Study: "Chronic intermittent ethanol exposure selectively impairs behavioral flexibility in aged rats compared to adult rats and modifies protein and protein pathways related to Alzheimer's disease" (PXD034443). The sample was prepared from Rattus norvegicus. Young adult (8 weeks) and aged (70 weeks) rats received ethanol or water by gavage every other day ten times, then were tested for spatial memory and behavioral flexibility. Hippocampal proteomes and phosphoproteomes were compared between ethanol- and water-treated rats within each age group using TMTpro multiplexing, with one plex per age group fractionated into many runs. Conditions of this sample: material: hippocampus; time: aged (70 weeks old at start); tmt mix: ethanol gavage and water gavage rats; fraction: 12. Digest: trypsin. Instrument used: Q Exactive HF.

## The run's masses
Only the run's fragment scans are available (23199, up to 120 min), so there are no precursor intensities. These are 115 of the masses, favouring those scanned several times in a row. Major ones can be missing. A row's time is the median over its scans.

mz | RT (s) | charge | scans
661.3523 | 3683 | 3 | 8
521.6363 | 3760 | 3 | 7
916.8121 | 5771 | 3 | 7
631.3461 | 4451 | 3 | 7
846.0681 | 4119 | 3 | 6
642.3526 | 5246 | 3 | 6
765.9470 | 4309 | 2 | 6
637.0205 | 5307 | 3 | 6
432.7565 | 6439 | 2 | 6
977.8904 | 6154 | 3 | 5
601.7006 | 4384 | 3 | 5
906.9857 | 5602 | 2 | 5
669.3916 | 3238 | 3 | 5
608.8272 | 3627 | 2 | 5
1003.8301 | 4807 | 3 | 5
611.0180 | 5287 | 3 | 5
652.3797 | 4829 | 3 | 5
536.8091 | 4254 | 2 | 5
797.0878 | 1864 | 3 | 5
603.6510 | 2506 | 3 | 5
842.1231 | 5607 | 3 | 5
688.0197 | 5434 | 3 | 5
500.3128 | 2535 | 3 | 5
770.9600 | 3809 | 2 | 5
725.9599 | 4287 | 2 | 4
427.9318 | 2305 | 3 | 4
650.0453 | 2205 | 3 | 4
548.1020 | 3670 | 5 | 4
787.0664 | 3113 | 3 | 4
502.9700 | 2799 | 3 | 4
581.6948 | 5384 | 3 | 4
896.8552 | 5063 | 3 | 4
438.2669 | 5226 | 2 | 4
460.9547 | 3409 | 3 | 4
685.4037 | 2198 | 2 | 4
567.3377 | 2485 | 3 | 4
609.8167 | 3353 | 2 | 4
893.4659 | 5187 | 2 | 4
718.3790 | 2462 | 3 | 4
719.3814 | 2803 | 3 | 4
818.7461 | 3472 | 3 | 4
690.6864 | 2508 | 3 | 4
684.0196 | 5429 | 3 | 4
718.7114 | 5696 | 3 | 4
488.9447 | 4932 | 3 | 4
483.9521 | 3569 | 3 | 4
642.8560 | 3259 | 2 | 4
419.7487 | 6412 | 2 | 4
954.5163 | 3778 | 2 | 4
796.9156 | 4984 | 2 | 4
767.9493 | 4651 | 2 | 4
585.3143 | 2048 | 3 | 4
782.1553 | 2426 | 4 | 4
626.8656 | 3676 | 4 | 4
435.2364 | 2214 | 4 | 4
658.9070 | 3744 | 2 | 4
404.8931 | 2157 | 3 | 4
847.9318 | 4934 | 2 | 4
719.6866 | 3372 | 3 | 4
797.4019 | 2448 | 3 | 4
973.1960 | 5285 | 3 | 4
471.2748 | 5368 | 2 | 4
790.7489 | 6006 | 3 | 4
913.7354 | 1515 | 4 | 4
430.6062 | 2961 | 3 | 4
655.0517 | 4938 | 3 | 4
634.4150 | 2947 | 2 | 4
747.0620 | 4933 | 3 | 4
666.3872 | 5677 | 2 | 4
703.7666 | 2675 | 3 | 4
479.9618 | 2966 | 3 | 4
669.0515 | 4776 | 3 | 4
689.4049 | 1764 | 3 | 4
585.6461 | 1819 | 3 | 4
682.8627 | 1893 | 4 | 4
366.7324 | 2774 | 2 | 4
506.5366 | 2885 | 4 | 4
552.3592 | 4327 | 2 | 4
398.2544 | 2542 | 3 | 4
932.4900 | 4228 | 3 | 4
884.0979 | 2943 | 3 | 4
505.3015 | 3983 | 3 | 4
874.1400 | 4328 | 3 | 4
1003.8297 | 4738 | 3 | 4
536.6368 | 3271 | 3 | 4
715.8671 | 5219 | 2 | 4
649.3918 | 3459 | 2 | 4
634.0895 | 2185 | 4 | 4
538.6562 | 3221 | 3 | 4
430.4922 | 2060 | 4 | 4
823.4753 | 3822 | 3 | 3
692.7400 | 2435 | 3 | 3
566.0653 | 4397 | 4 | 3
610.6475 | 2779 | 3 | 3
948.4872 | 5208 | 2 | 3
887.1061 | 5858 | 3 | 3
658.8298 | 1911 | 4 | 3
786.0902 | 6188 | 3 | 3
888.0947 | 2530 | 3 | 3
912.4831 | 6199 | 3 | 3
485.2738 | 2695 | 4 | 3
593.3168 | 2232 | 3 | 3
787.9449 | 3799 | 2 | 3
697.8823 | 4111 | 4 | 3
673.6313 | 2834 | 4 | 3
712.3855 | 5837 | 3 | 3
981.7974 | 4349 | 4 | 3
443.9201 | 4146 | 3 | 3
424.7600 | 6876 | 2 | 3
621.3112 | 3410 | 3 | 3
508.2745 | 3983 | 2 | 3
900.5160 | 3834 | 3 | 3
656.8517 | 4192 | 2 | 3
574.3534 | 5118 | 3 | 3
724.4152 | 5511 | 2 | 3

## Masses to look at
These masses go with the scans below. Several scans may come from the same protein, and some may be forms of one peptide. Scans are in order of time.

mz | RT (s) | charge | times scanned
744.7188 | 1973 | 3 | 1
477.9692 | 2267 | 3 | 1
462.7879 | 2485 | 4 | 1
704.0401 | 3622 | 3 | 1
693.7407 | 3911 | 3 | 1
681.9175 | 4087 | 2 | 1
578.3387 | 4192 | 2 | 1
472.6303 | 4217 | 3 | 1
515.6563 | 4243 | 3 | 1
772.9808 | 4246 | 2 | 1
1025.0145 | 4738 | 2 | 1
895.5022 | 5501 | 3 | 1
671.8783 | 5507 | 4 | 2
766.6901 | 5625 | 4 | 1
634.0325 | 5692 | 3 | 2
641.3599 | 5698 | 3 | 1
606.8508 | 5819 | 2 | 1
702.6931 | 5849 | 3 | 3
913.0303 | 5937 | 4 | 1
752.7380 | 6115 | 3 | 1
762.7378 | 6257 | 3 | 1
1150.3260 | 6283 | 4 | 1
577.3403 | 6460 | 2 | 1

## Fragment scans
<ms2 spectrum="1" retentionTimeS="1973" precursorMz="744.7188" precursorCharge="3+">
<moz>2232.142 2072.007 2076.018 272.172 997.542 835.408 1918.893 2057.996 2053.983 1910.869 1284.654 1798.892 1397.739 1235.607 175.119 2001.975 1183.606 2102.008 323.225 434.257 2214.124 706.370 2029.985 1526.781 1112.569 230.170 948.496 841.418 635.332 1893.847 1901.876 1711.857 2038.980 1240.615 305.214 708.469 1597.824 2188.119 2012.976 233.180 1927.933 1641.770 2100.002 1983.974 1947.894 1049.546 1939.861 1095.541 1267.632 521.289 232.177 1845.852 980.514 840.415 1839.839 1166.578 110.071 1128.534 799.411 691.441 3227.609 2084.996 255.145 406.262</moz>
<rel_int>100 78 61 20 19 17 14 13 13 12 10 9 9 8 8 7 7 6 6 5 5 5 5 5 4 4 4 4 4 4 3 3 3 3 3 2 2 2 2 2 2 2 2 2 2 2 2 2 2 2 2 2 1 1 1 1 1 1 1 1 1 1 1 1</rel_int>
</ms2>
Assignment: [TMTpro]-ESNAELTADC[Carbamidomethyl]ETK[TMTpro]R
Estimated confidence: 99%
Lower-ranked matches: none
Ions assigned:
| m/z | ion |
|---|---|
| 175.119 | y1 |
| 305.214 | whole tag |
| 406.262 | a1 |
| 434.257 | b1 |
| 521.289 | b2 |
| 635.332 | b3 |
| 691.441 | y3-17 |
| 706.370 | b4 |
| 708.469 | y3 |
| 799.411 | y11^2 |
| 835.408 | b5 |
| 948.496 | b6 |
| 980.514 | y5-17 |
| 997.542 | y5 |
| 1049.546 | b7 |
| 1095.541 | y6-17 |
| 1112.569 | y6 |
| 1166.578 | y7-17 |
| 1183.606 | y7 |
| 1235.607 | b9 |
| 1267.632 | y8-17 |
| 1284.654 | y8 |
| 1397.739 | y9 |
| 1526.781 | y10 |
| 1597.824 | y11 |
| 1711.857 | y12 |
| 1798.892 | y13 |
| 2232.142 | prec |

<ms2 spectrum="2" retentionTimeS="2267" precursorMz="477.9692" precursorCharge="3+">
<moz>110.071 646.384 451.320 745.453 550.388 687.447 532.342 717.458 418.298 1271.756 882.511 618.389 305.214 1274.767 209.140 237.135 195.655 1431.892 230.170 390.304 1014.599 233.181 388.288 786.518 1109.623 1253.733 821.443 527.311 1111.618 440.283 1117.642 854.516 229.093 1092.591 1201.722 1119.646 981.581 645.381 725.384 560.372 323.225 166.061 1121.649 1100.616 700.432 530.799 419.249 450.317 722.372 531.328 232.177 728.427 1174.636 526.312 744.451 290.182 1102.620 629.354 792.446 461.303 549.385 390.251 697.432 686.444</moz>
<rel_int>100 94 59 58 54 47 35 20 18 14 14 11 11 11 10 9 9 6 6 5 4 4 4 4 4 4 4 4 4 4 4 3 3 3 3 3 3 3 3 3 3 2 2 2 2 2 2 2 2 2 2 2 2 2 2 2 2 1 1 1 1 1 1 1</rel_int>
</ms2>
Assignment: [TMTpro]-INNVHVK[TMTpro]
Estimated confidence: 99%
Lower-ranked matches: none
Ions assigned:
| m/z | ion |
|---|---|
| 110.071 | imm H |
| 209.140 | internal VH-28 |
| 229.093 | internal NN |
| 237.135 | internal VH |
| 305.214 | whole tag |
| 390.304 | a1 |
| 418.298 | b1 |
| 451.320 | y1 |
| 532.342 | b2 |
| 550.388 | y2 |
| 618.389 | a3 |
| 629.354 | b3-17 |
| 646.384 | b3 |
| 687.447 | y3 |
| 717.458 | a4 |
| 728.427 | b4-17 |
| 745.453 | b4 |
| 786.518 | y4 |
| 854.516 | a5 |
| 882.511 | b5 |
| 981.581 | b6 |
| 1014.599 | y6 |
| 1431.892 | prec |

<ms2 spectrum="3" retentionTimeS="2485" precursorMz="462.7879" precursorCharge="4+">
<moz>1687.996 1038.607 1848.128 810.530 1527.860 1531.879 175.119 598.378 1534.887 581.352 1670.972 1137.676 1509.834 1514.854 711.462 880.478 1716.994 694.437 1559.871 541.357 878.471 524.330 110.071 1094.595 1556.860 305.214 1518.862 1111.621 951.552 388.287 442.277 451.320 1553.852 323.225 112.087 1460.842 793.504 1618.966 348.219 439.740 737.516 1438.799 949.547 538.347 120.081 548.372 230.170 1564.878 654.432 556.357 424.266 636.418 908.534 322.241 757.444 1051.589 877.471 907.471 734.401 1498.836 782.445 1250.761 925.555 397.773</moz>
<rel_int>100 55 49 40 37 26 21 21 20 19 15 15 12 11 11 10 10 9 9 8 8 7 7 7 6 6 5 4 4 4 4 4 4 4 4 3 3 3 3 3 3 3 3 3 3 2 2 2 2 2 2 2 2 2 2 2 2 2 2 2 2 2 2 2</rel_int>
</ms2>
Assignment: [TMTpro]-K[TMTpro]GEDVLGPLRR
Estimated confidence: 99%
Lower-ranked matches: none
Ions assigned:
| m/z | ion |
|---|---|
| 112.087 | imm R-17 |
| 175.119 | y1 |
| 305.214 | whole tag |
| 397.773 | b2^2 |
| 424.266 | internal GPLR |
| 524.330 | y4-17 |
| 541.357 | y4 |
| 581.352 | y5-17 |
| 598.378 | y5 |
| 694.437 | y6-17 |
| 711.462 | y6 |
| 737.516 | b1 |
| 793.504 | y7-17 |
| 810.530 | y7 |
| 908.534 | y8-17 |
| 925.555 | y8 |
| 1038.607 | b4 |
| 1094.595 | y10-17 |
| 1111.621 | y10 |
| 1137.676 | b5 |
| 1250.761 | b6 |
| 1848.128 | prec |

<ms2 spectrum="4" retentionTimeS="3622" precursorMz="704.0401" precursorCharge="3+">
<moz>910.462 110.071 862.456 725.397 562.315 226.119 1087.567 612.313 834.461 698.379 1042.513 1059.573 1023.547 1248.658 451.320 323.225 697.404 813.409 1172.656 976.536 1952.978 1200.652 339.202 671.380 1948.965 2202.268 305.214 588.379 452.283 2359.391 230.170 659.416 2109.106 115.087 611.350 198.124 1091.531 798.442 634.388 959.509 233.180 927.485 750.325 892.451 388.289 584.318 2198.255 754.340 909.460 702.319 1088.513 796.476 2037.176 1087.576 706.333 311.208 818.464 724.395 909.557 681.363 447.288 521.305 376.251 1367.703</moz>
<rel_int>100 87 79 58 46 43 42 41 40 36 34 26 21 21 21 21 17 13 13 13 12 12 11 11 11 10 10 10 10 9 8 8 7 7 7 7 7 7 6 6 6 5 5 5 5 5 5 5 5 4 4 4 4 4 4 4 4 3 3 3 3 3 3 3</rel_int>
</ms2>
Assignment: [TMTpro]-FC[Carbamidomethyl]IHPQLPDSC[Carbamidomethyl]K[TMTpro]
Estimated confidence: 99%
Lower-ranked matches: none
Ions assigned:
| m/z | ion |
|---|---|
| 110.071 | imm H |
| 198.124 | internal PQ-28 |
| 226.119 | internal PQ |
| 305.214 | whole tag |
| 339.202 | internal PQL |
| 451.320 | y1 |
| 452.283 | b1 |
| 584.318 | a2 |
| 611.350 | y2 |
| 612.313 | b2 |
| 697.404 | a3 |
| 698.379 | y3 |
| 725.397 | b3 |
| 813.409 | y4 |
| 834.461 | a4 |
| 862.456 | b4 |
| 892.451 | y5-18 |
| 910.462 | y5 |
| 959.509 | b5 |
| 1023.547 | y6 |
| 1059.573 | a6 |
| 1087.567 | b6 |
| 1172.656 | a7 |
| 1200.652 | b7 |
| 1248.658 | y8 |
| 1367.703 | y9-18 |

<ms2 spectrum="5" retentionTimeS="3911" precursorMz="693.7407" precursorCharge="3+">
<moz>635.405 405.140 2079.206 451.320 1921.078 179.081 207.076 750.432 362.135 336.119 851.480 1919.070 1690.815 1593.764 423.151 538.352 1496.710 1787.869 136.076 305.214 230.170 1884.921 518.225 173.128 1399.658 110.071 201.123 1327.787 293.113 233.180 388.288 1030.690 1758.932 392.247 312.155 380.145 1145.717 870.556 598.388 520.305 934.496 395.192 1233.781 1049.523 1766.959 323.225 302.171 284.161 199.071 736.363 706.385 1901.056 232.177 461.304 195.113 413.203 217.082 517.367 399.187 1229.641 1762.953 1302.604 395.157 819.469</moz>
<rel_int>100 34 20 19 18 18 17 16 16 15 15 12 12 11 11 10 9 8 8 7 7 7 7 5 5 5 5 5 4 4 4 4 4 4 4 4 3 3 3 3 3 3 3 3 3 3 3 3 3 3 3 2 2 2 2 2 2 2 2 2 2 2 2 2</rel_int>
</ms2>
Assignment: [TMTpro]-SQWLDDK[TMTpro]FK[TMTpro]
Estimated confidence: 90%
Lower-ranked matches: none
Ions assigned:
| m/z | ion |
|---|---|
| 305.214 | whole tag |
| 392.247 | b1 |
| 451.320 | y1 |
| 520.305 | b2 |
| 598.388 | y2 |
| 706.385 | b3 |
| 819.469 | b4 |
| 934.496 | b5 |
| 1030.690 | y3 |
| 1049.523 | b6 |
| 1145.717 | y4 |
| 2079.206 | prec |

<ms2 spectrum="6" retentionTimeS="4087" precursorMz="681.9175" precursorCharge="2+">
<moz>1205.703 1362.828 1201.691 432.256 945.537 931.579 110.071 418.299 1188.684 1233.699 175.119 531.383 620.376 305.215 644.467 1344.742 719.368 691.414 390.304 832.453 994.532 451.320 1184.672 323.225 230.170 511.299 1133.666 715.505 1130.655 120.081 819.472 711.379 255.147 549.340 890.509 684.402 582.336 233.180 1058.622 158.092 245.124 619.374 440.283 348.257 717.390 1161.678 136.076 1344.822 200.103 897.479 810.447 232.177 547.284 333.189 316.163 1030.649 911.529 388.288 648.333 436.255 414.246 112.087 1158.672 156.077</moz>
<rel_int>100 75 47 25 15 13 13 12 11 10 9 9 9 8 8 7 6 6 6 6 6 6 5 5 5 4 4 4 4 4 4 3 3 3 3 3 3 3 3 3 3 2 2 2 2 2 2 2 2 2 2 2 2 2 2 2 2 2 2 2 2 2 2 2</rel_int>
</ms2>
Assignment: [TMTpro]-ILIATDVASR
Estimated confidence: 90%
Lower-ranked matches: [TMTpro]-ILLATDVASR, 5%
Mass alone cannot separate the I and L versions.
Ions assigned, taking the likeliest candidate:
| m/z | ion |
|---|---|
| 112.087 | imm R-17 |
| 158.092 | y1-17 |
| 175.119 | y1 |
| 245.124 | y2-17 |
| 305.215 | whole tag |
| 316.163 | y3-17 |
| 333.189 | y3 |
| 390.304 | a1 |
| 414.246 | y4-18 |
| 418.299 | b1 |
| 432.256 | y4 |
| 531.383 | b2 |
| 547.284 | y5 |
| 644.467 | b3 |
| 648.333 | y6 |
| 715.505 | b4 |
| 719.368 | y7 |
| 832.453 | y8 |
| 931.579 | b6 |
| 945.537 | y9 |
| 1030.649 | b7 |
| 1362.828 | prec |

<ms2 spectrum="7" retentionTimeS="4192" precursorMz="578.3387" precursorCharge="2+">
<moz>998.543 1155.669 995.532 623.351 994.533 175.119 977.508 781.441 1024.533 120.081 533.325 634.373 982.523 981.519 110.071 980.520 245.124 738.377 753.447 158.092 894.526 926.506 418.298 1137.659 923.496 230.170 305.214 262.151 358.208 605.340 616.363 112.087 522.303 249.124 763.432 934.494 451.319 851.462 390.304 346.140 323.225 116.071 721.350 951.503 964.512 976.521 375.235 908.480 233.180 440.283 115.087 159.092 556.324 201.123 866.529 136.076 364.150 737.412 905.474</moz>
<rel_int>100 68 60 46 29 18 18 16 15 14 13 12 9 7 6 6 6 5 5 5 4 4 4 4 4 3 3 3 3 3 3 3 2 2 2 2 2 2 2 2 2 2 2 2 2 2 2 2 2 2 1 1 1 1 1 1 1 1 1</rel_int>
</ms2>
Assignment: [TMTpro]-LDTFLSR
Estimated confidence: 99%
Lower-ranked matches: none
Ions assigned:
| m/z | ion |
|---|---|
| 112.087 | imm R-17 |
| 120.081 | imm F |
| 158.092 | y1-17 |
| 175.119 | y1 |
| 245.124 | y2-17 |
| 262.151 | y2 |
| 305.214 | whole tag |
| 346.140 | internal DTF-18 |
| 358.208 | y3-17 |
| 364.150 | internal DTF |
| 375.235 | y3 |
| 390.304 | a1 |
| 418.298 | b1 |
| 522.303 | y4 |
| 533.325 | b2 |
| 605.340 | y5-18 |
| 616.363 | b3-18 |
| 623.351 | y5 |
| 634.373 | b3 |
| 721.350 | y6-17 |
| 738.377 | y6 |
| 753.447 | a4 |
| 763.432 | b4-18 |
| 781.441 | b4 |
| 866.529 | a5 |
| 894.526 | b5 |
| 1155.669 | prec |

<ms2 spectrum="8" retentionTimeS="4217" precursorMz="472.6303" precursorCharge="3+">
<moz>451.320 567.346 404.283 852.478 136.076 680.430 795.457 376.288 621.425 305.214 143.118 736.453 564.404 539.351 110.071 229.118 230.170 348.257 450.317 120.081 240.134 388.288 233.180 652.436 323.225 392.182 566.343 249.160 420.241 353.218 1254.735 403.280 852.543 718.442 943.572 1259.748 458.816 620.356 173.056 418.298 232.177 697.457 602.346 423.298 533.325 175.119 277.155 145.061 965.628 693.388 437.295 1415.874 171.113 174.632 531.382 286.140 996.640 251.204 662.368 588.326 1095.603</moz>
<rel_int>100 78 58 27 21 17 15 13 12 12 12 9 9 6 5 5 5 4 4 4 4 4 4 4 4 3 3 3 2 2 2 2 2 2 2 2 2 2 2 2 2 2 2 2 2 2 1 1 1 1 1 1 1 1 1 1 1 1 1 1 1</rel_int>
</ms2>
Assignment: [TMTpro]-VYLDGLK[TMTpro]
Estimated confidence: 99%
Lower-ranked matches: none
Ions assigned:
| m/z | ion |
|---|---|
| 136.076 | imm Y |
| 143.118 | internal GL-28 |
| 145.061 | internal DG-28 |
| 171.113 | internal GL |
| 173.056 | internal DG |
| 229.118 | internal LD |
| 249.160 | internal YL-28 |
| 277.155 | internal YL |
| 286.140 | internal LDG |
| 305.214 | whole tag |
| 376.288 | a1 |
| 392.182 | internal YLD |
| 404.283 | b1 |
| 451.320 | y1 |
| 539.351 | a2 |
| 564.404 | y2 |
| 567.346 | b2 |
| 621.425 | y3 |
| 652.436 | a3 |
| 680.430 | b3 |
| 718.442 | y4-18 |
| 736.453 | y4 |
| 795.457 | b4 |
| 852.478 | b5 |
| 1415.874 | prec |

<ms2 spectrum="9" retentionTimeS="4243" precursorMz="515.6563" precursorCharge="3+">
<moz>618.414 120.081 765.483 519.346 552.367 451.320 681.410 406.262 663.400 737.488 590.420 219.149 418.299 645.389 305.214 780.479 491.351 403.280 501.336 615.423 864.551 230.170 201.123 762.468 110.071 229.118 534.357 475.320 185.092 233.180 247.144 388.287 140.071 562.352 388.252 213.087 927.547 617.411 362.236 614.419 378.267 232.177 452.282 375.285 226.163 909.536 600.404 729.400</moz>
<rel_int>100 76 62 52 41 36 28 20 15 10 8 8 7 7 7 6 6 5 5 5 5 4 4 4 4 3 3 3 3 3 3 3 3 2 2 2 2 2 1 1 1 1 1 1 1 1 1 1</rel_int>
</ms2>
Assignment: [TMTpro]-TIVFVETK[TMTpro]
Estimated confidence: 50%
Lower-ranked matches: [TMTpro]-TLVFVETK[TMTpro], 50%
Mass alone cannot separate the I and L versions.
Ions assigned, taking the likeliest candidate:
| m/z | ion |
|---|---|
| 120.081 | imm F |
| 201.123 | internal VE-28 |
| 219.149 | internal VF-28 |
| 226.163 | y1^2 |
| 229.118 | internal VE |
| 247.144 | internal VF |
| 305.214 | whole tag |
| 378.267 | a1 |
| 406.262 | b1 |
| 451.320 | y1 |
| 491.351 | a2 |
| 501.336 | b2-18 |
| 519.346 | b2 |
| 534.357 | y2-18 |
| 552.367 | y2 |
| 590.420 | a3 |
| 600.404 | b3-18 |
| 618.414 | b3 |
| 663.400 | y3-18 |
| 681.410 | y3 |
| 737.488 | a4 |
| 762.468 | y4-18 |
| 765.483 | b4 |
| 780.479 | y4 |
| 864.551 | b5 |
| 909.536 | y5-18 |
| 927.547 | y5 |

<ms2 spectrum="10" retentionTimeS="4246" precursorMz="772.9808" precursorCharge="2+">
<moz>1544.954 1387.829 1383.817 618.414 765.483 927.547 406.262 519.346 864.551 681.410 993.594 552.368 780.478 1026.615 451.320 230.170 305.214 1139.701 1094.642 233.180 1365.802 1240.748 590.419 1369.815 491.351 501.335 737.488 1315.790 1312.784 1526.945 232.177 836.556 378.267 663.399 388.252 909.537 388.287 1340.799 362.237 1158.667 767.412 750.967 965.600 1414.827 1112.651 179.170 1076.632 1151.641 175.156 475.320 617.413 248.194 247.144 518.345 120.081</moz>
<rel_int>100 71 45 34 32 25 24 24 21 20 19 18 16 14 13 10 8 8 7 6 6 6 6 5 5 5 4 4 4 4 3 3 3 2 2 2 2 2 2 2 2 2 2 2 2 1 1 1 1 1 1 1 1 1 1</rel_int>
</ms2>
Assignment: [TMTpro]-TIVFVETK[TMTpro]
Estimated confidence: 50%
Lower-ranked matches: [TMTpro]-TLVFVETK[TMTpro], 50%
Mass alone cannot separate the I and L versions.
Ions assigned, taking the likeliest candidate:
| m/z | ion |
|---|---|
| 120.081 | imm F |
| 247.144 | internal VF |
| 305.214 | whole tag |
| 378.267 | a1 |
| 406.262 | b1 |
| 451.320 | y1 |
| 491.351 | a2 |
| 501.335 | b2-18 |
| 519.346 | b2 |
| 552.368 | y2 |
| 590.419 | a3 |
| 618.414 | b3 |
| 663.399 | y3-18 |
| 681.410 | y3 |
| 737.488 | a4 |
| 765.483 | b4 |
| 780.478 | y4 |
| 836.556 | a5 |
| 864.551 | b5 |
| 909.537 | y5-18 |
| 927.547 | y5 |
| 965.600 | a6 |
| 993.594 | b6 |
| 1026.615 | y6 |
| 1076.632 | b7-18 |
| 1094.642 | b7 |
| 1139.701 | y7 |
| 1544.954 | prec |

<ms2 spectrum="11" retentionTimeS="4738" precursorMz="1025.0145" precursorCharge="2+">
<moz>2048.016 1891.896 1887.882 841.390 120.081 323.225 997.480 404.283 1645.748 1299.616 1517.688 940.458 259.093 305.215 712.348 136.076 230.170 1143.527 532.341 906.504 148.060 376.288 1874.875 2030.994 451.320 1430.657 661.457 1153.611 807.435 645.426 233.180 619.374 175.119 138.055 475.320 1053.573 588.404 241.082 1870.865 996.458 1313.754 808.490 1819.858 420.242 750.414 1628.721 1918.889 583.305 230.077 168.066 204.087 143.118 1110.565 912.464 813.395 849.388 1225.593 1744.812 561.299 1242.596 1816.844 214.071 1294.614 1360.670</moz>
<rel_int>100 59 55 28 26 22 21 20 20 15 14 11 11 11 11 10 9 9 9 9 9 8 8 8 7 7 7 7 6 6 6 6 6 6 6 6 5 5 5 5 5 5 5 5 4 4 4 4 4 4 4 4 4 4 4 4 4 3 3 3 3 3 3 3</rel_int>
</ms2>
Assignment: [TMTpro]-VQSMGVFFC[Carbamidomethyl]QGEVTR
Estimated confidence: 99%
Lower-ranked matches: none
Ions assigned:
| m/z | ion |
|---|---|
| 120.081 | imm F |
| 175.119 | y1 |
| 305.215 | whole tag |
| 376.288 | a1 |
| 404.283 | b1 |
| 532.341 | b2 |
| 561.299 | y5 |
| 619.374 | b3 |
| 750.414 | b4 |
| 807.435 | b5 |
| 849.388 | y7 |
| 906.504 | b6 |
| 996.458 | y8 |
| 1053.573 | b7 |
| 1143.527 | y9 |
| 1242.596 | y10 |
| 1299.616 | y11 |
| 1360.670 | b9 |
| 1430.657 | y12 |
| 1517.688 | y13 |
| 1628.721 | y14-17 |
| 1645.748 | y14 |

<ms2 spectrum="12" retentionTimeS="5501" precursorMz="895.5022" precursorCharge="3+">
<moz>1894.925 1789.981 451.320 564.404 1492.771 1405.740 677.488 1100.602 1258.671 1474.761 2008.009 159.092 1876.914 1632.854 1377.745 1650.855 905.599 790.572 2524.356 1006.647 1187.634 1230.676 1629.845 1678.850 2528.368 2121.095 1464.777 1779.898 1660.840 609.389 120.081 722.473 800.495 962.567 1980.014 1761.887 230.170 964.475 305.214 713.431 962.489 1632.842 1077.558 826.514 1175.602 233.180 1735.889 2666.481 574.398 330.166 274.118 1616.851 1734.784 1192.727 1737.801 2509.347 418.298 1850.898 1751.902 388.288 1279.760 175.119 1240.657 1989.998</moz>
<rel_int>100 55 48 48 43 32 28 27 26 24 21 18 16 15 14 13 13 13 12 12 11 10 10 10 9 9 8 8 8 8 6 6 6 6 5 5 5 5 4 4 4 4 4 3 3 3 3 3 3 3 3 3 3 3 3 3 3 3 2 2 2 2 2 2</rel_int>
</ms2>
Assignment: [TMTpro]-IRPEGQDSAFSWTDLLIK[TMTpro]
Estimated confidence: 99%
Lower-ranked matches: none
Ions assigned:
| m/z | ion |
|---|---|
| 120.081 | imm F |
| 159.092 | imm W |
| 274.118 | internal SW |
| 305.214 | whole tag |
| 330.166 | internal TDL |
| 418.298 | b1 |
| 451.320 | y1 |
| 564.404 | y2 |
| 574.398 | b2 |
| 677.488 | y3 |
| 790.572 | y4 |
| 800.495 | b4 |
| 905.599 | y5 |
| 1006.647 | y6 |
| 1100.602 | b7 |
| 1187.634 | b8 |
| 1192.727 | y7 |
| 1230.676 | a9 |
| 1240.657 | b9-18 |
| 1258.671 | b9 |
| 1279.760 | y8 |
| 1377.745 | a10 |
| 1405.740 | b10 |
| 1464.777 | a11 |
| 1474.761 | b11-18 |
| 1492.771 | b11 |
| 1650.855 | a12 |
| 1660.840 | b12-18 |
| 1678.850 | b12 |
| 1751.902 | a13 |
| 1761.887 | b13-18 |
| 1779.898 | b13 |
| 1876.914 | b14-18 |
| 1894.925 | b14 |
| 1980.014 | a15 |
| 1989.998 | b15-18 |
| 2008.009 | b15 |
| 2121.095 | b16 |

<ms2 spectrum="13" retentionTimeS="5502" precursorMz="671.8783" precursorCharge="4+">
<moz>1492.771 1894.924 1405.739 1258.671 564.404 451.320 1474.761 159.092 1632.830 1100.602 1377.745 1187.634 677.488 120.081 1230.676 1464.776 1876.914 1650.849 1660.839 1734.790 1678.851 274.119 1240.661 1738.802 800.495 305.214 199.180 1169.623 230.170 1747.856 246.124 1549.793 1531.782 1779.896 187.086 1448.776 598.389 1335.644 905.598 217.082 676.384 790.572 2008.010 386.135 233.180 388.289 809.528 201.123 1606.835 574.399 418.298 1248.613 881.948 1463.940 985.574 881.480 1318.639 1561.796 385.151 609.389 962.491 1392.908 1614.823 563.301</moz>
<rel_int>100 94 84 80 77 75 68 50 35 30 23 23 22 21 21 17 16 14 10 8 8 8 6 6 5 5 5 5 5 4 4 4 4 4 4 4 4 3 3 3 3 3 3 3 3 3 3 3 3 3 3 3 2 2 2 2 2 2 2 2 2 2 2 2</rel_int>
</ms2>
The same neutral mass as scan 12, at another charge and at about the same time. The peaks in common include scan 12's b13, b14, b15, y1, y2, y3, y4 and y5.
Assignment: [TMTpro]-IRPEGQDSAFSWTDLLIK[TMTpro]
Estimated confidence: 99%
Lower-ranked matches: none
Ions assigned:
| m/z | ion |
|---|---|
| 120.081 | imm F |
| 159.092 | imm W |
| 217.082 | internal TD |
| 246.124 | internal SW-28 |
| 274.119 | internal SW |
| 305.214 | whole tag |
| 418.298 | b1 |
| 451.320 | y1 |
| 564.404 | y2 |
| 574.399 | b2 |
| 677.488 | y3 |
| 790.572 | y4 |
| 800.495 | b4 |
| 881.948 | b13-17^2 |
| 905.598 | y5 |
| 985.574 | b6 |
| 1100.602 | b7 |
| 1169.623 | b8-18 |
| 1187.634 | b8 |
| 1230.676 | a9 |
| 1240.661 | b9-18 |
| 1258.671 | b9 |
| 1377.745 | a10 |
| 1405.739 | b10 |
| 1464.776 | a11 |
| 1474.761 | b11-18 |
| 1492.771 | b11 |
| 1650.849 | a12 |
| 1660.839 | b12-18 |
| 1678.851 | b12 |
| 1779.896 | b13 |
| 1876.914 | b14-18 |
| 1894.924 | b14 |
| 2008.010 | b15 |

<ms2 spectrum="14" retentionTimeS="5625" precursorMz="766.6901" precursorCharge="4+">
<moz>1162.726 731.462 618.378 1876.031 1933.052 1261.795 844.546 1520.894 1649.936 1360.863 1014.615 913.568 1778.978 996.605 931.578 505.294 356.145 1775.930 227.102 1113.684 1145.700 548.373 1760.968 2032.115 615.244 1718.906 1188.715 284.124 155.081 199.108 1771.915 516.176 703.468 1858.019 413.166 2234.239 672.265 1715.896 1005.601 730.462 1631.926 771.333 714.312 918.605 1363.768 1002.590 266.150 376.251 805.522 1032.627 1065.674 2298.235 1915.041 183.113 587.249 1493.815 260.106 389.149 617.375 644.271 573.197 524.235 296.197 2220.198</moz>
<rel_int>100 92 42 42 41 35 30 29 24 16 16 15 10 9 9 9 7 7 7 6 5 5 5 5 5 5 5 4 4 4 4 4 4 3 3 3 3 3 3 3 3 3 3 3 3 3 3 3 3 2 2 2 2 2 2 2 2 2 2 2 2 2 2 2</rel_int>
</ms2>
Assignment: [TMTpro]-AELLISTVGPEEC[Carbamidomethyl]VVPFLTRPK[TMTpro]
Estimated confidence: 99%
Lower-ranked matches: none
Ions assigned:
| m/z | ion |
|---|---|
| 155.081 | internal GP |
| 199.108 | internal PE-28 |
| 227.102 | internal PE |
| 260.106 | internal C[Carbamidomethyl]V |
| 284.124 | internal GPE |
| 296.197 | internal VVP |
| 356.145 | internal PEE |
| 376.251 | b1 |
| 389.149 | internal EC[Carbamidomethyl]V |
| 413.166 | internal GPEE |
| 505.294 | b2 |
| 516.176 | internal PEEC[Carbamidomethyl] |
| 548.373 | y2 |
| 615.244 | internal PEEC[Carbamidomethyl]V |
| 618.378 | b3 |
| 703.468 | a4 |
| 714.312 | internal PEEC[Carbamidomethyl]VV |
| 731.462 | b4 |
| 805.522 | y4 |
| 844.546 | b5 |
| 913.568 | b6-18 |
| 918.605 | y5 |
| 931.578 | b6 |
| 1014.615 | b7-18 |
| 1032.627 | b7 |
| 1065.674 | y6 |
| 1113.684 | b8-18 |
| 1145.700 | y7-17 |
| 1162.726 | y7 |
| 1188.715 | b9 |
| 1261.795 | y8 |
| 1360.863 | y9 |
| 1520.894 | y10 |
| 1631.926 | y11-18 |
| 1649.936 | y11 |
| 1760.968 | y12-18 |
| 1778.978 | y12 |
| 1858.019 | y13-18 |
| 1876.031 | y13 |
| 1915.041 | y14-18 |
| 1933.052 | y14 |
| 2032.115 | y15 |
| 2220.198 | y17 |

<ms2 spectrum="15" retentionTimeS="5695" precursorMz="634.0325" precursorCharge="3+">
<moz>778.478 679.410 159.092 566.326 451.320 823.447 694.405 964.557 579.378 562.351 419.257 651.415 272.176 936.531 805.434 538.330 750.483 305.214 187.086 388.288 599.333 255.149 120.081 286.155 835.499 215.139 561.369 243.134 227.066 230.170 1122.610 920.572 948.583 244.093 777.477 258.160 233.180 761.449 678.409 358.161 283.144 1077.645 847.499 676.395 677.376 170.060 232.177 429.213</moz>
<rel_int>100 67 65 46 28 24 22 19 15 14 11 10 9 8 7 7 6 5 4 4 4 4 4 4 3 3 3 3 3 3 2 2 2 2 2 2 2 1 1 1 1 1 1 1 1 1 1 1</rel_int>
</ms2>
Assignment: [TMTpro]-NFIVWLEDQK[TMTpro]
Estimated confidence: 99%
Lower-ranked matches: none
Ions assigned:
| m/z | ion |
|---|---|
| 120.081 | imm F |
| 159.092 | imm W |
| 215.139 | internal LE-28 |
| 243.134 | internal LE |
| 244.093 | internal DQ |
| 258.160 | internal VW-28 |
| 286.155 | internal VW |
| 305.214 | whole tag |
| 358.161 | internal LED |
| 419.257 | b1 |
| 429.213 | internal WLE |
| 451.320 | y1 |
| 538.330 | a2 |
| 561.369 | y2-18 |
| 562.351 | y2-17 |
| 566.326 | b2 |
| 579.378 | y2 |
| 651.415 | a3 |
| 676.395 | y3-18 |
| 677.376 | y3-17 |
| 679.410 | b3 |
| 694.405 | y3 |
| 750.483 | a4 |
| 761.449 | b4-17 |
| 778.478 | b4 |
| 805.434 | y4-18 |
| 823.447 | y4 |
| 936.531 | y5 |
| 964.557 | b5 |
| 1077.645 | b6 |
| 1122.610 | y6 |

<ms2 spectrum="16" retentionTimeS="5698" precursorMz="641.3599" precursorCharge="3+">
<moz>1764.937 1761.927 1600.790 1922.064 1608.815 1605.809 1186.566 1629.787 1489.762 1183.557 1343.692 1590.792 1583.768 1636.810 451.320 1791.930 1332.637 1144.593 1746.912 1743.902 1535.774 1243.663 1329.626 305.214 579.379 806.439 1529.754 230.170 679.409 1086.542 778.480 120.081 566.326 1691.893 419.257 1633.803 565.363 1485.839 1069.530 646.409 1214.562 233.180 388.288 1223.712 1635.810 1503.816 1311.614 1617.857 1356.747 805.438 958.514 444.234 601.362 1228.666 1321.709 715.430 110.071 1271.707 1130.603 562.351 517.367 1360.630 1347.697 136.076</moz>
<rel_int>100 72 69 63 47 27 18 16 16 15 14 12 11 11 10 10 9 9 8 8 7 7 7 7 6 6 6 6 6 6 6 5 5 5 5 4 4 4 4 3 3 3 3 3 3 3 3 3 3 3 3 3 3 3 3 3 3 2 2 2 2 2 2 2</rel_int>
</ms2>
Assignment: [TMTpro]-NFIVWLEDQK[TMTpro] and a sodium ion in place of a proton (+21.982 Da), position not fixed by the fragments
Estimated confidence: 40%
Lower-ranked matches: none
Ions assigned:
| m/z | ion |
|---|---|
| 120.081 | imm F |
| 305.214 | whole tag |
| 419.257 | b1 |
| 451.320 | y1 |
| 562.351 | y2-17 |
| 566.326 | b2 |
| 579.379 | y2 |
| 679.409 | b3 |
| 778.480 | b4 |
| 958.514 | y5 |
| 1144.593 | y6 |
| 1228.666 | b7 |
| 1243.663 | y7 |
| 1343.692 | b8 |
| 1356.747 | y8 |
| 1503.816 | y9 |
| 1922.064 | prec |

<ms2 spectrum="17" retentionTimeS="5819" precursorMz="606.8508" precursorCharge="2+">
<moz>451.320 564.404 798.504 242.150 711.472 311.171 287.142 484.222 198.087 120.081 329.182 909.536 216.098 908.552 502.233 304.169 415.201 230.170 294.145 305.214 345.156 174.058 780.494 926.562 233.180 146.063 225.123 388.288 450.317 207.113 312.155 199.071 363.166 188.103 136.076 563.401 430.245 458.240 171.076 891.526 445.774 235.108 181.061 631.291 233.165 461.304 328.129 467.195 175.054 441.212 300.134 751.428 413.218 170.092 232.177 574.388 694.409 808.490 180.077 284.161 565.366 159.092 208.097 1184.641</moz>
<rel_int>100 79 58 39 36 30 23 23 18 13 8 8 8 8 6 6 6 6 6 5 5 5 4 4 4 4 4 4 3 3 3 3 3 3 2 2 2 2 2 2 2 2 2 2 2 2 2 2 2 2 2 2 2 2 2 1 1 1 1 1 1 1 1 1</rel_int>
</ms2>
Assignment: [Acetyl]-MLQSFIK[TMTpro]
Estimated confidence: 99%
Lower-ranked matches: none
Ions assigned:
| m/z | ion |
|---|---|
| 120.081 | imm F |
| 146.063 | a1 |
| 174.058 | b1 |
| 188.103 | internal QS-28 |
| 198.087 | internal QS-18 |
| 207.113 | internal SF-28 |
| 216.098 | internal QS |
| 235.108 | internal SF |
| 242.150 | internal LQ |
| 287.142 | b2 |
| 305.214 | whole tag |
| 311.171 | internal LQS-18 |
| 329.182 | internal LQS |
| 345.156 | internal QSF-18 |
| 363.166 | internal QSF |
| 415.201 | b3 |
| 451.320 | y1 |
| 484.222 | b4-18 |
| 502.233 | b4 |
| 564.404 | y2 |
| 631.291 | b5-18 |
| 711.472 | y3 |
| 780.494 | y4-18 |
| 798.504 | y4 |
| 908.552 | y5-18 |
| 909.536 | y5-17 |
| 926.562 | y5 |

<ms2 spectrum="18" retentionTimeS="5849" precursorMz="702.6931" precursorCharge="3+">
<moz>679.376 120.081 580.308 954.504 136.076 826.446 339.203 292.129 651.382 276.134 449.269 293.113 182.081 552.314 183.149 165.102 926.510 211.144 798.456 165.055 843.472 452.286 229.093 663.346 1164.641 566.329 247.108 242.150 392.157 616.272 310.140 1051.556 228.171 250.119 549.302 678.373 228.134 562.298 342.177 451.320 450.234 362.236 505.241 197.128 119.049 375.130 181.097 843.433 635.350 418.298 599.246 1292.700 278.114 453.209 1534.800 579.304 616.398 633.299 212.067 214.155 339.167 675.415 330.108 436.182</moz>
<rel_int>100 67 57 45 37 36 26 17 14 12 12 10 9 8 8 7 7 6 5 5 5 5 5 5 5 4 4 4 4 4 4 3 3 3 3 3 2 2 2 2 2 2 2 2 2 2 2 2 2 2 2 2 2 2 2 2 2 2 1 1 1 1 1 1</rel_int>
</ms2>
Assignment: [TMTpro]-GSMVFQPLQINNYQY
Estimated confidence: 99%
Lower-ranked matches: none
Ions assigned:
| m/z | ion |
|---|---|
| 120.081 | imm F |
| 136.076 | imm Y |
| 182.081 | y1 |
| 183.149 | internal PL-28 |
| 211.144 | internal PL |
| 214.155 | internal LQ-28 |
| 228.134 | internal IN |
| 229.093 | internal NN |
| 242.150 | internal LQ |
| 250.119 | internal NY-28 |
| 276.134 | internal FQ |
| 278.114 | internal NY |
| 292.129 | y2-18 |
| 293.113 | y2-17 |
| 310.140 | y2 |
| 339.203 | internal QPL |
| 342.177 | internal INN |
| 362.236 | b1 |
| 392.157 | internal NNY |
| 449.269 | b2 |
| 452.286 | internal PLQI |
| 505.241 | internal INNY |
| 552.314 | a3 |
| 562.298 | b3-18 |
| 566.329 | internal PLQIN |
| 580.308 | b3 |
| 651.382 | a4 |
| 679.376 | b4 |
| 798.456 | a5 |
| 826.446 | b5 |
| 926.510 | a6 |
| 954.504 | b6 |
| 1051.556 | b7 |
| 1164.641 | b8 |
| 1292.700 | b9 |

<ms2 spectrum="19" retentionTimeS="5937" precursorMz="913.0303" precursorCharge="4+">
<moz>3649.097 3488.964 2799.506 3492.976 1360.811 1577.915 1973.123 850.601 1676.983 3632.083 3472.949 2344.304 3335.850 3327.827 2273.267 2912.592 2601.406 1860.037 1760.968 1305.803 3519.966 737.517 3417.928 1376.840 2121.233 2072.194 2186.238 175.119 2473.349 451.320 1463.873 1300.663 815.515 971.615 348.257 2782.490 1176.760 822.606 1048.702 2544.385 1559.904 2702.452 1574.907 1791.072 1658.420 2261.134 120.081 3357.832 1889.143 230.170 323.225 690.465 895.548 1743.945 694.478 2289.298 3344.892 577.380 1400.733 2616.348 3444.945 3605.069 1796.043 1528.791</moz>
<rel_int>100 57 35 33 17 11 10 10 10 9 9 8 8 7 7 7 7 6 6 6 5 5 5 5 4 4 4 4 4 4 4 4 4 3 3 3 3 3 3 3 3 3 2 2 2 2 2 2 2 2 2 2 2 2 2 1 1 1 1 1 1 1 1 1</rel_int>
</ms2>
Assignment: [TMTpro]-K[TMTpro]IPTGAEASNVLVGEVDFLERPIIAFVR
Estimated confidence: 99%
Lower-ranked matches: none
Ions assigned:
| m/z | ion |
|---|---|
| 120.081 | imm F |
| 175.119 | y1 |
| 737.517 | b1 |
| 815.515 | y7 |
| 822.606 | a2 |
| 850.601 | b2 |
| 971.615 | y8 |
| 1048.702 | b4 |
| 1176.760 | b6 |
| 1305.803 | b7 |
| 1360.811 | y11 |
| 1376.840 | b8 |
| 1463.873 | b9 |
| 1559.904 | b10-18 |
| 1574.907 | y13 |
| 1577.915 | b10 |
| 1676.983 | b11 |
| 1743.945 | y15-17 |
| 1760.968 | y15 |
| 1860.037 | y16 |
| 1889.143 | b13 |
| 1973.123 | y17 |
| 2072.194 | y18 |
| 2186.238 | y19 |
| 2273.267 | y20 |
| 2289.298 | b17 |
| 2344.304 | y21 |
| 2473.349 | y22 |
| 2544.385 | y23 |
| 2601.406 | y24 |
| 2702.452 | y25 |
| 2782.490 | y26-17 |
| 2799.506 | y26 |
| 2912.592 | y27 |
| 3649.097 | prec |

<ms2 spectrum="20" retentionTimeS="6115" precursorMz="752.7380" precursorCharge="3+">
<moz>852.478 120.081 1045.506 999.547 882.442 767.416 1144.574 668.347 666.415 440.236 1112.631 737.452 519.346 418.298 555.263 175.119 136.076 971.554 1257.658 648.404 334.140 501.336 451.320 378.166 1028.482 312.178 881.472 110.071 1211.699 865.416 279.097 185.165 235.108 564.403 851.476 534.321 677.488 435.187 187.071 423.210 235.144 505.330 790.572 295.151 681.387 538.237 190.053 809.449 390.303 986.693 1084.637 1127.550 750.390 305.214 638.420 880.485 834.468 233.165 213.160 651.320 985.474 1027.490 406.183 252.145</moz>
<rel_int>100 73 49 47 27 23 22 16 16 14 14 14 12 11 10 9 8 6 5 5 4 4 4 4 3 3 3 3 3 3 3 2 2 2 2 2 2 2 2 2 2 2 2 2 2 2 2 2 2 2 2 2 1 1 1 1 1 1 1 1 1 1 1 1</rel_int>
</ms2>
Assignment: [TMTpro]-ITFADFLVYDVLDQHR
Estimated confidence: 99%
Lower-ranked matches: none
Ions assigned:
| m/z | ion |
|---|---|
| 110.071 | imm H |
| 120.081 | imm F |
| 136.076 | imm Y |
| 175.119 | y1 |
| 185.165 | internal LV-28 |
| 187.071 | internal AD |
| 213.160 | internal LV |
| 279.097 | internal YD |
| 295.151 | y2-17 |
| 305.214 | whole tag |
| 312.178 | y2 |
| 334.140 | internal FAD |
| 378.166 | internal VYD |
| 390.303 | a1 |
| 418.298 | b1 |
| 423.210 | y3-17 |
| 435.187 | internal TFAD |
| 440.236 | y3 |
| 501.336 | b2-18 |
| 519.346 | b2 |
| 538.237 | y4-17 |
| 555.263 | y4 |
| 638.420 | a3 |
| 648.404 | b3-18 |
| 651.320 | y5-17 |
| 666.415 | b3 |
| 668.347 | y5 |
| 737.452 | b4 |
| 750.390 | y6-17 |
| 767.416 | y6 |
| 834.468 | b5-18 |
| 852.478 | b5 |
| 865.416 | y7-17 |
| 882.442 | y7 |
| 971.554 | a6 |
| 999.547 | b6 |
| 1027.490 | y8-18 |
| 1028.482 | y8-17 |
| 1045.506 | y8 |
| 1084.637 | a7 |
| 1112.631 | b7 |
| 1127.550 | y9-17 |
| 1144.574 | y9 |
| 1211.699 | b8 |
| 1257.658 | y10 |

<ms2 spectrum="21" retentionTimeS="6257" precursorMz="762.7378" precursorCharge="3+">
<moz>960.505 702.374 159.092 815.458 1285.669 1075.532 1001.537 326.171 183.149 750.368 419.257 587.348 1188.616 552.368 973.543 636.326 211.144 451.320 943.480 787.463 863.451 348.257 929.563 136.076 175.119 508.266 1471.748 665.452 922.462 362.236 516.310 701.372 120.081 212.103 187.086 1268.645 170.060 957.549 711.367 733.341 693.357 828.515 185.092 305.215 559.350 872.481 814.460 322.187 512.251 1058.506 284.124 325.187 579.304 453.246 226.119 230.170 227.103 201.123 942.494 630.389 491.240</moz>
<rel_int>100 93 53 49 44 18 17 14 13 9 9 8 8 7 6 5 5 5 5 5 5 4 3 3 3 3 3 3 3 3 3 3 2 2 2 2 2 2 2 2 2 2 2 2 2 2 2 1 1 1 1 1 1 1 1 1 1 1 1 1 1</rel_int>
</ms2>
Assignment: [TMTpro]-GGPADIWPLDPLNGAWFR
Estimated confidence: 99%
Lower-ranked matches: none
Ions assigned:
| m/z | ion |
|---|---|
| 120.081 | imm F |
| 159.092 | imm W |
| 175.119 | y1 |
| 183.149 | internal PL-28 |
| 211.144 | internal PL |
| 226.119 | internal GPA |
| 284.124 | internal PAD |
| 305.215 | whole tag |
| 322.187 | y2 |
| 325.187 | internal PLN |
| 326.171 | internal PLD |
| 362.236 | b1 |
| 419.257 | b2 |
| 453.246 | internal PLNGA |
| 491.240 | y3-17 |
| 508.266 | y3 |
| 512.251 | internal DIWP |
| 516.310 | b3 |
| 559.350 | a4 |
| 579.304 | y4 |
| 587.348 | b4 |
| 636.326 | y5 |
| 702.374 | b5 |
| 733.341 | y6-17 |
| 750.368 | y6 |
| 787.463 | a6 |
| 815.458 | b6 |
| 863.451 | y7 |
| 943.480 | y8-17 |
| 960.505 | y8 |
| 973.543 | a7 |
| 1001.537 | b7 |
| 1058.506 | y9-17 |
| 1075.532 | y9 |
| 1188.616 | y10 |
| 1268.645 | y11-17 |
| 1285.669 | y11 |
| 1471.748 | y12 |

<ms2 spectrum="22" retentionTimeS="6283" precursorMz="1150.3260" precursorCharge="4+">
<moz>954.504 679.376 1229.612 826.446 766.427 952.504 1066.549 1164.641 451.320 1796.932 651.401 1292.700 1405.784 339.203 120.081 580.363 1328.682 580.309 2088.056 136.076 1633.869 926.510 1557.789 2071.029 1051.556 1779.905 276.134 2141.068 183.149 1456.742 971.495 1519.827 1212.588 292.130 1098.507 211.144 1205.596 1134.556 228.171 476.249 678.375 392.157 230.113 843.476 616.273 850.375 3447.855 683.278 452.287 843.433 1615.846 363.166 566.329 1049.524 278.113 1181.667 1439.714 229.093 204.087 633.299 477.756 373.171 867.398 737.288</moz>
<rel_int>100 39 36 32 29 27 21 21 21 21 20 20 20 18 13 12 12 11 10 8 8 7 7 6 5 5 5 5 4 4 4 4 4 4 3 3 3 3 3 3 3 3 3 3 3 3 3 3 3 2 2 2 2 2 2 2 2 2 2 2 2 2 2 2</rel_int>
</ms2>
Against scan 18, the neutral mass is about 2492.22 Da heavier. Recurring here: scan 18's b3, b4, b5, b6, b7, b8 and b9.
Assignment: [TMTpro]-GSMVFQPLQINNYQYAILGSDYSFTQVYNWDAEK[TMTpro]
Estimated confidence: 99%
Lower-ranked matches: none
Ions assigned:
| m/z | ion |
|---|---|
| 120.081 | imm F |
| 136.076 | imm Y |
| 183.149 | internal PL-28 |
| 211.144 | internal PL |
| 229.093 | internal NN |
| 230.113 | internal TQ |
| 276.134 | internal FQ |
| 278.113 | internal NY |
| 292.130 | internal YQ |
| 339.203 | internal QPL |
| 363.166 | internal QYA |
| 373.171 | internal LGSD |
| 392.157 | internal NNY |
| 451.320 | y1 |
| 452.287 | internal PLQI |
| 476.249 | internal QYAI |
| 566.329 | internal PLQIN |
| 580.309 | b3 |
| 580.363 | y2 |
| 651.401 | y3 |
| 679.376 | b4 |
| 766.427 | y4 |
| 826.446 | b5 |
| 926.510 | a6 |
| 952.504 | y5 |
| 954.504 | b6 |
| 1049.524 | y6-17 |
| 1051.556 | b7 |
| 1066.549 | y6 |
| 1098.507 | y16-18^2 |
| 1164.641 | b8 |
| 1212.588 | y7-17 |
| 1229.612 | y7 |
| 1292.700 | b9 |
| 1328.682 | y8 |
| 1405.784 | b10 |
| 1439.714 | y9-17 |
| 1456.742 | y9 |
| 1519.827 | b11 |
| 1557.789 | y10 |
| 1615.846 | b12-18 |
| 1633.869 | b12 |
| 1779.905 | b13-17 |
| 1796.932 | b13 |
| 2071.029 | b15-17 |
| 2088.056 | b15 |
| 2141.068 | b16-18 |

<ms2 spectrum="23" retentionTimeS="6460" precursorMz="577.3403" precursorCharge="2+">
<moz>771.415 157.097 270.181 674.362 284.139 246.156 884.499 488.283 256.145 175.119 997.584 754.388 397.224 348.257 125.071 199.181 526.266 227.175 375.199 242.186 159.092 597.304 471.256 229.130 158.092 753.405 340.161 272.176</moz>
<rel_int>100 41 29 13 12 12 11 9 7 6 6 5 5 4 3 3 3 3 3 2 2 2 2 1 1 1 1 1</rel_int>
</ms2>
Assignment: unknown

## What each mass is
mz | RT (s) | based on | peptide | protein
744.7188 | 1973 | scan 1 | [TMTpro]-ESNAELTADC[Carbamidomethyl]ETK[TMTpro]R | a variant or close relative of T-kininogen 2 (P08932)
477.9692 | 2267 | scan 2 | [TMTpro]-INNVHVK[TMTpro] | Foxred1
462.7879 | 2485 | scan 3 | [TMTpro]-K[TMTpro]GEDVLGPLRR | Mars1
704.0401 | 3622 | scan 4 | [TMTpro]-FC[Carbamidomethyl]IHPQLPDSC[Carbamidomethyl]K[TMTpro] | Ptpre
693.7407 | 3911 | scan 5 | [TMTpro]-SQWLDDK[TMTpro]FK[TMTpro] | Gstm6
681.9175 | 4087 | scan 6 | [TMTpro]-ILIATDVASR | Ddx17
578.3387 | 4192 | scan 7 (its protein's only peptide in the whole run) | [TMTpro]-LDTFLSR | Inpp1 (rests on one peptide)
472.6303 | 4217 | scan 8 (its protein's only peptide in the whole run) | [TMTpro]-VYLDGLK[TMTpro] | Uvrag (rests on one peptide)
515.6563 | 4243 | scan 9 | [TMTpro]-TIVFVETK[TMTpro] (I or L uncertain) | a variant or close relative of Ddx17
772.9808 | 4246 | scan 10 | [TMTpro]-TIVFVETK[TMTpro] (I or L uncertain) | a variant or close relative of Ddx17
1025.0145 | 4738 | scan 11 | [TMTpro]-VQSMGVFFC[Carbamidomethyl]QGEVTR | Foxred1
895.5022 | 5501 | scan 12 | [TMTpro]-IRPEGQDSAFSWTDLLIK[TMTpro] | Mars1
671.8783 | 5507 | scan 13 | [TMTpro]-IRPEGQDSAFSWTDLLIK[TMTpro] | Mars1
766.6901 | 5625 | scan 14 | [TMTpro]-AELLISTVGPEEC[Carbamidomethyl]VVPFLTRPK[TMTpro] | Mars1
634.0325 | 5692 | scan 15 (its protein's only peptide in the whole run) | [TMTpro]-NFIVWLEDQK[TMTpro] | Rtraf (rests on one peptide)
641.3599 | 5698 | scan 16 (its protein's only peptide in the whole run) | [TMTpro]-NFIVWLEDQK[TMTpro] plus a sodium ion in place of a proton (+21.982 Da), site not determined (only a guess) | Rtraf, if the peptide is right (rests on one peptide)
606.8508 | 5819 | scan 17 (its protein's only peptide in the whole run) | [Acetyl]-MLQSFIK[TMTpro] | Atp5mpl (rests on one peptide)
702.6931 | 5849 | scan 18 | [TMTpro]-GSMVFQPLQINNYQY | Lgi1
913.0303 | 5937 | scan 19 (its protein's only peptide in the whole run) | [TMTpro]-K[TMTpro]IPTGAEASNVLVGEVDFLERPIIAFVR | Slc4a7 (rests on one peptide)
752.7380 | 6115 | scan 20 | [TMTpro]-ITFADFLVYDVLDQHR | Gstm6
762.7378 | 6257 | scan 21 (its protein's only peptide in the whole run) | [TMTpro]-GGPADIWPLDPLNGAWFR | Naaa (rests on one peptide)
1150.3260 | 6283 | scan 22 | [TMTpro]-GSMVFQPLQINNYQYAILGSDYSFTQVYNWDAEK[TMTpro] | Lgi1
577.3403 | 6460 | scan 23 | unassigned | -

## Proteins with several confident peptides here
- Scans 2 and 11: 2 peptides of FAD-dependent oxidoreductase domain-containing protein 1 (Foxred1, A6JYJ8). These scans cover residues 232-246 and 267-273 of its 487 residues.
- Scans 3, 12, 13 and 14: 3 peptides of Methionine--tRNA ligase, cytoplasmic (Mars1, D3Z941). These scans cover residues 26-47, 109-119 and 626-643 of its 979 residues.
- Scans 5 and 20: 2 peptides of Glutathione S-transferase (Gstm6, F7F2N4). These scans cover residues 44-52 and 153-168 of its 218 residues.
- Scans 6, 9 and 10: 2 peptides of RNA helicase (Ddx17, A6HSS3) or of its close relatives.
- Scans 18 and 22: 2 peptides of Leucine-rich glioma-inactivated protein 1 (Lgi1, Q8K4Y5). These scans cover residues 475-508 of its 557 residues.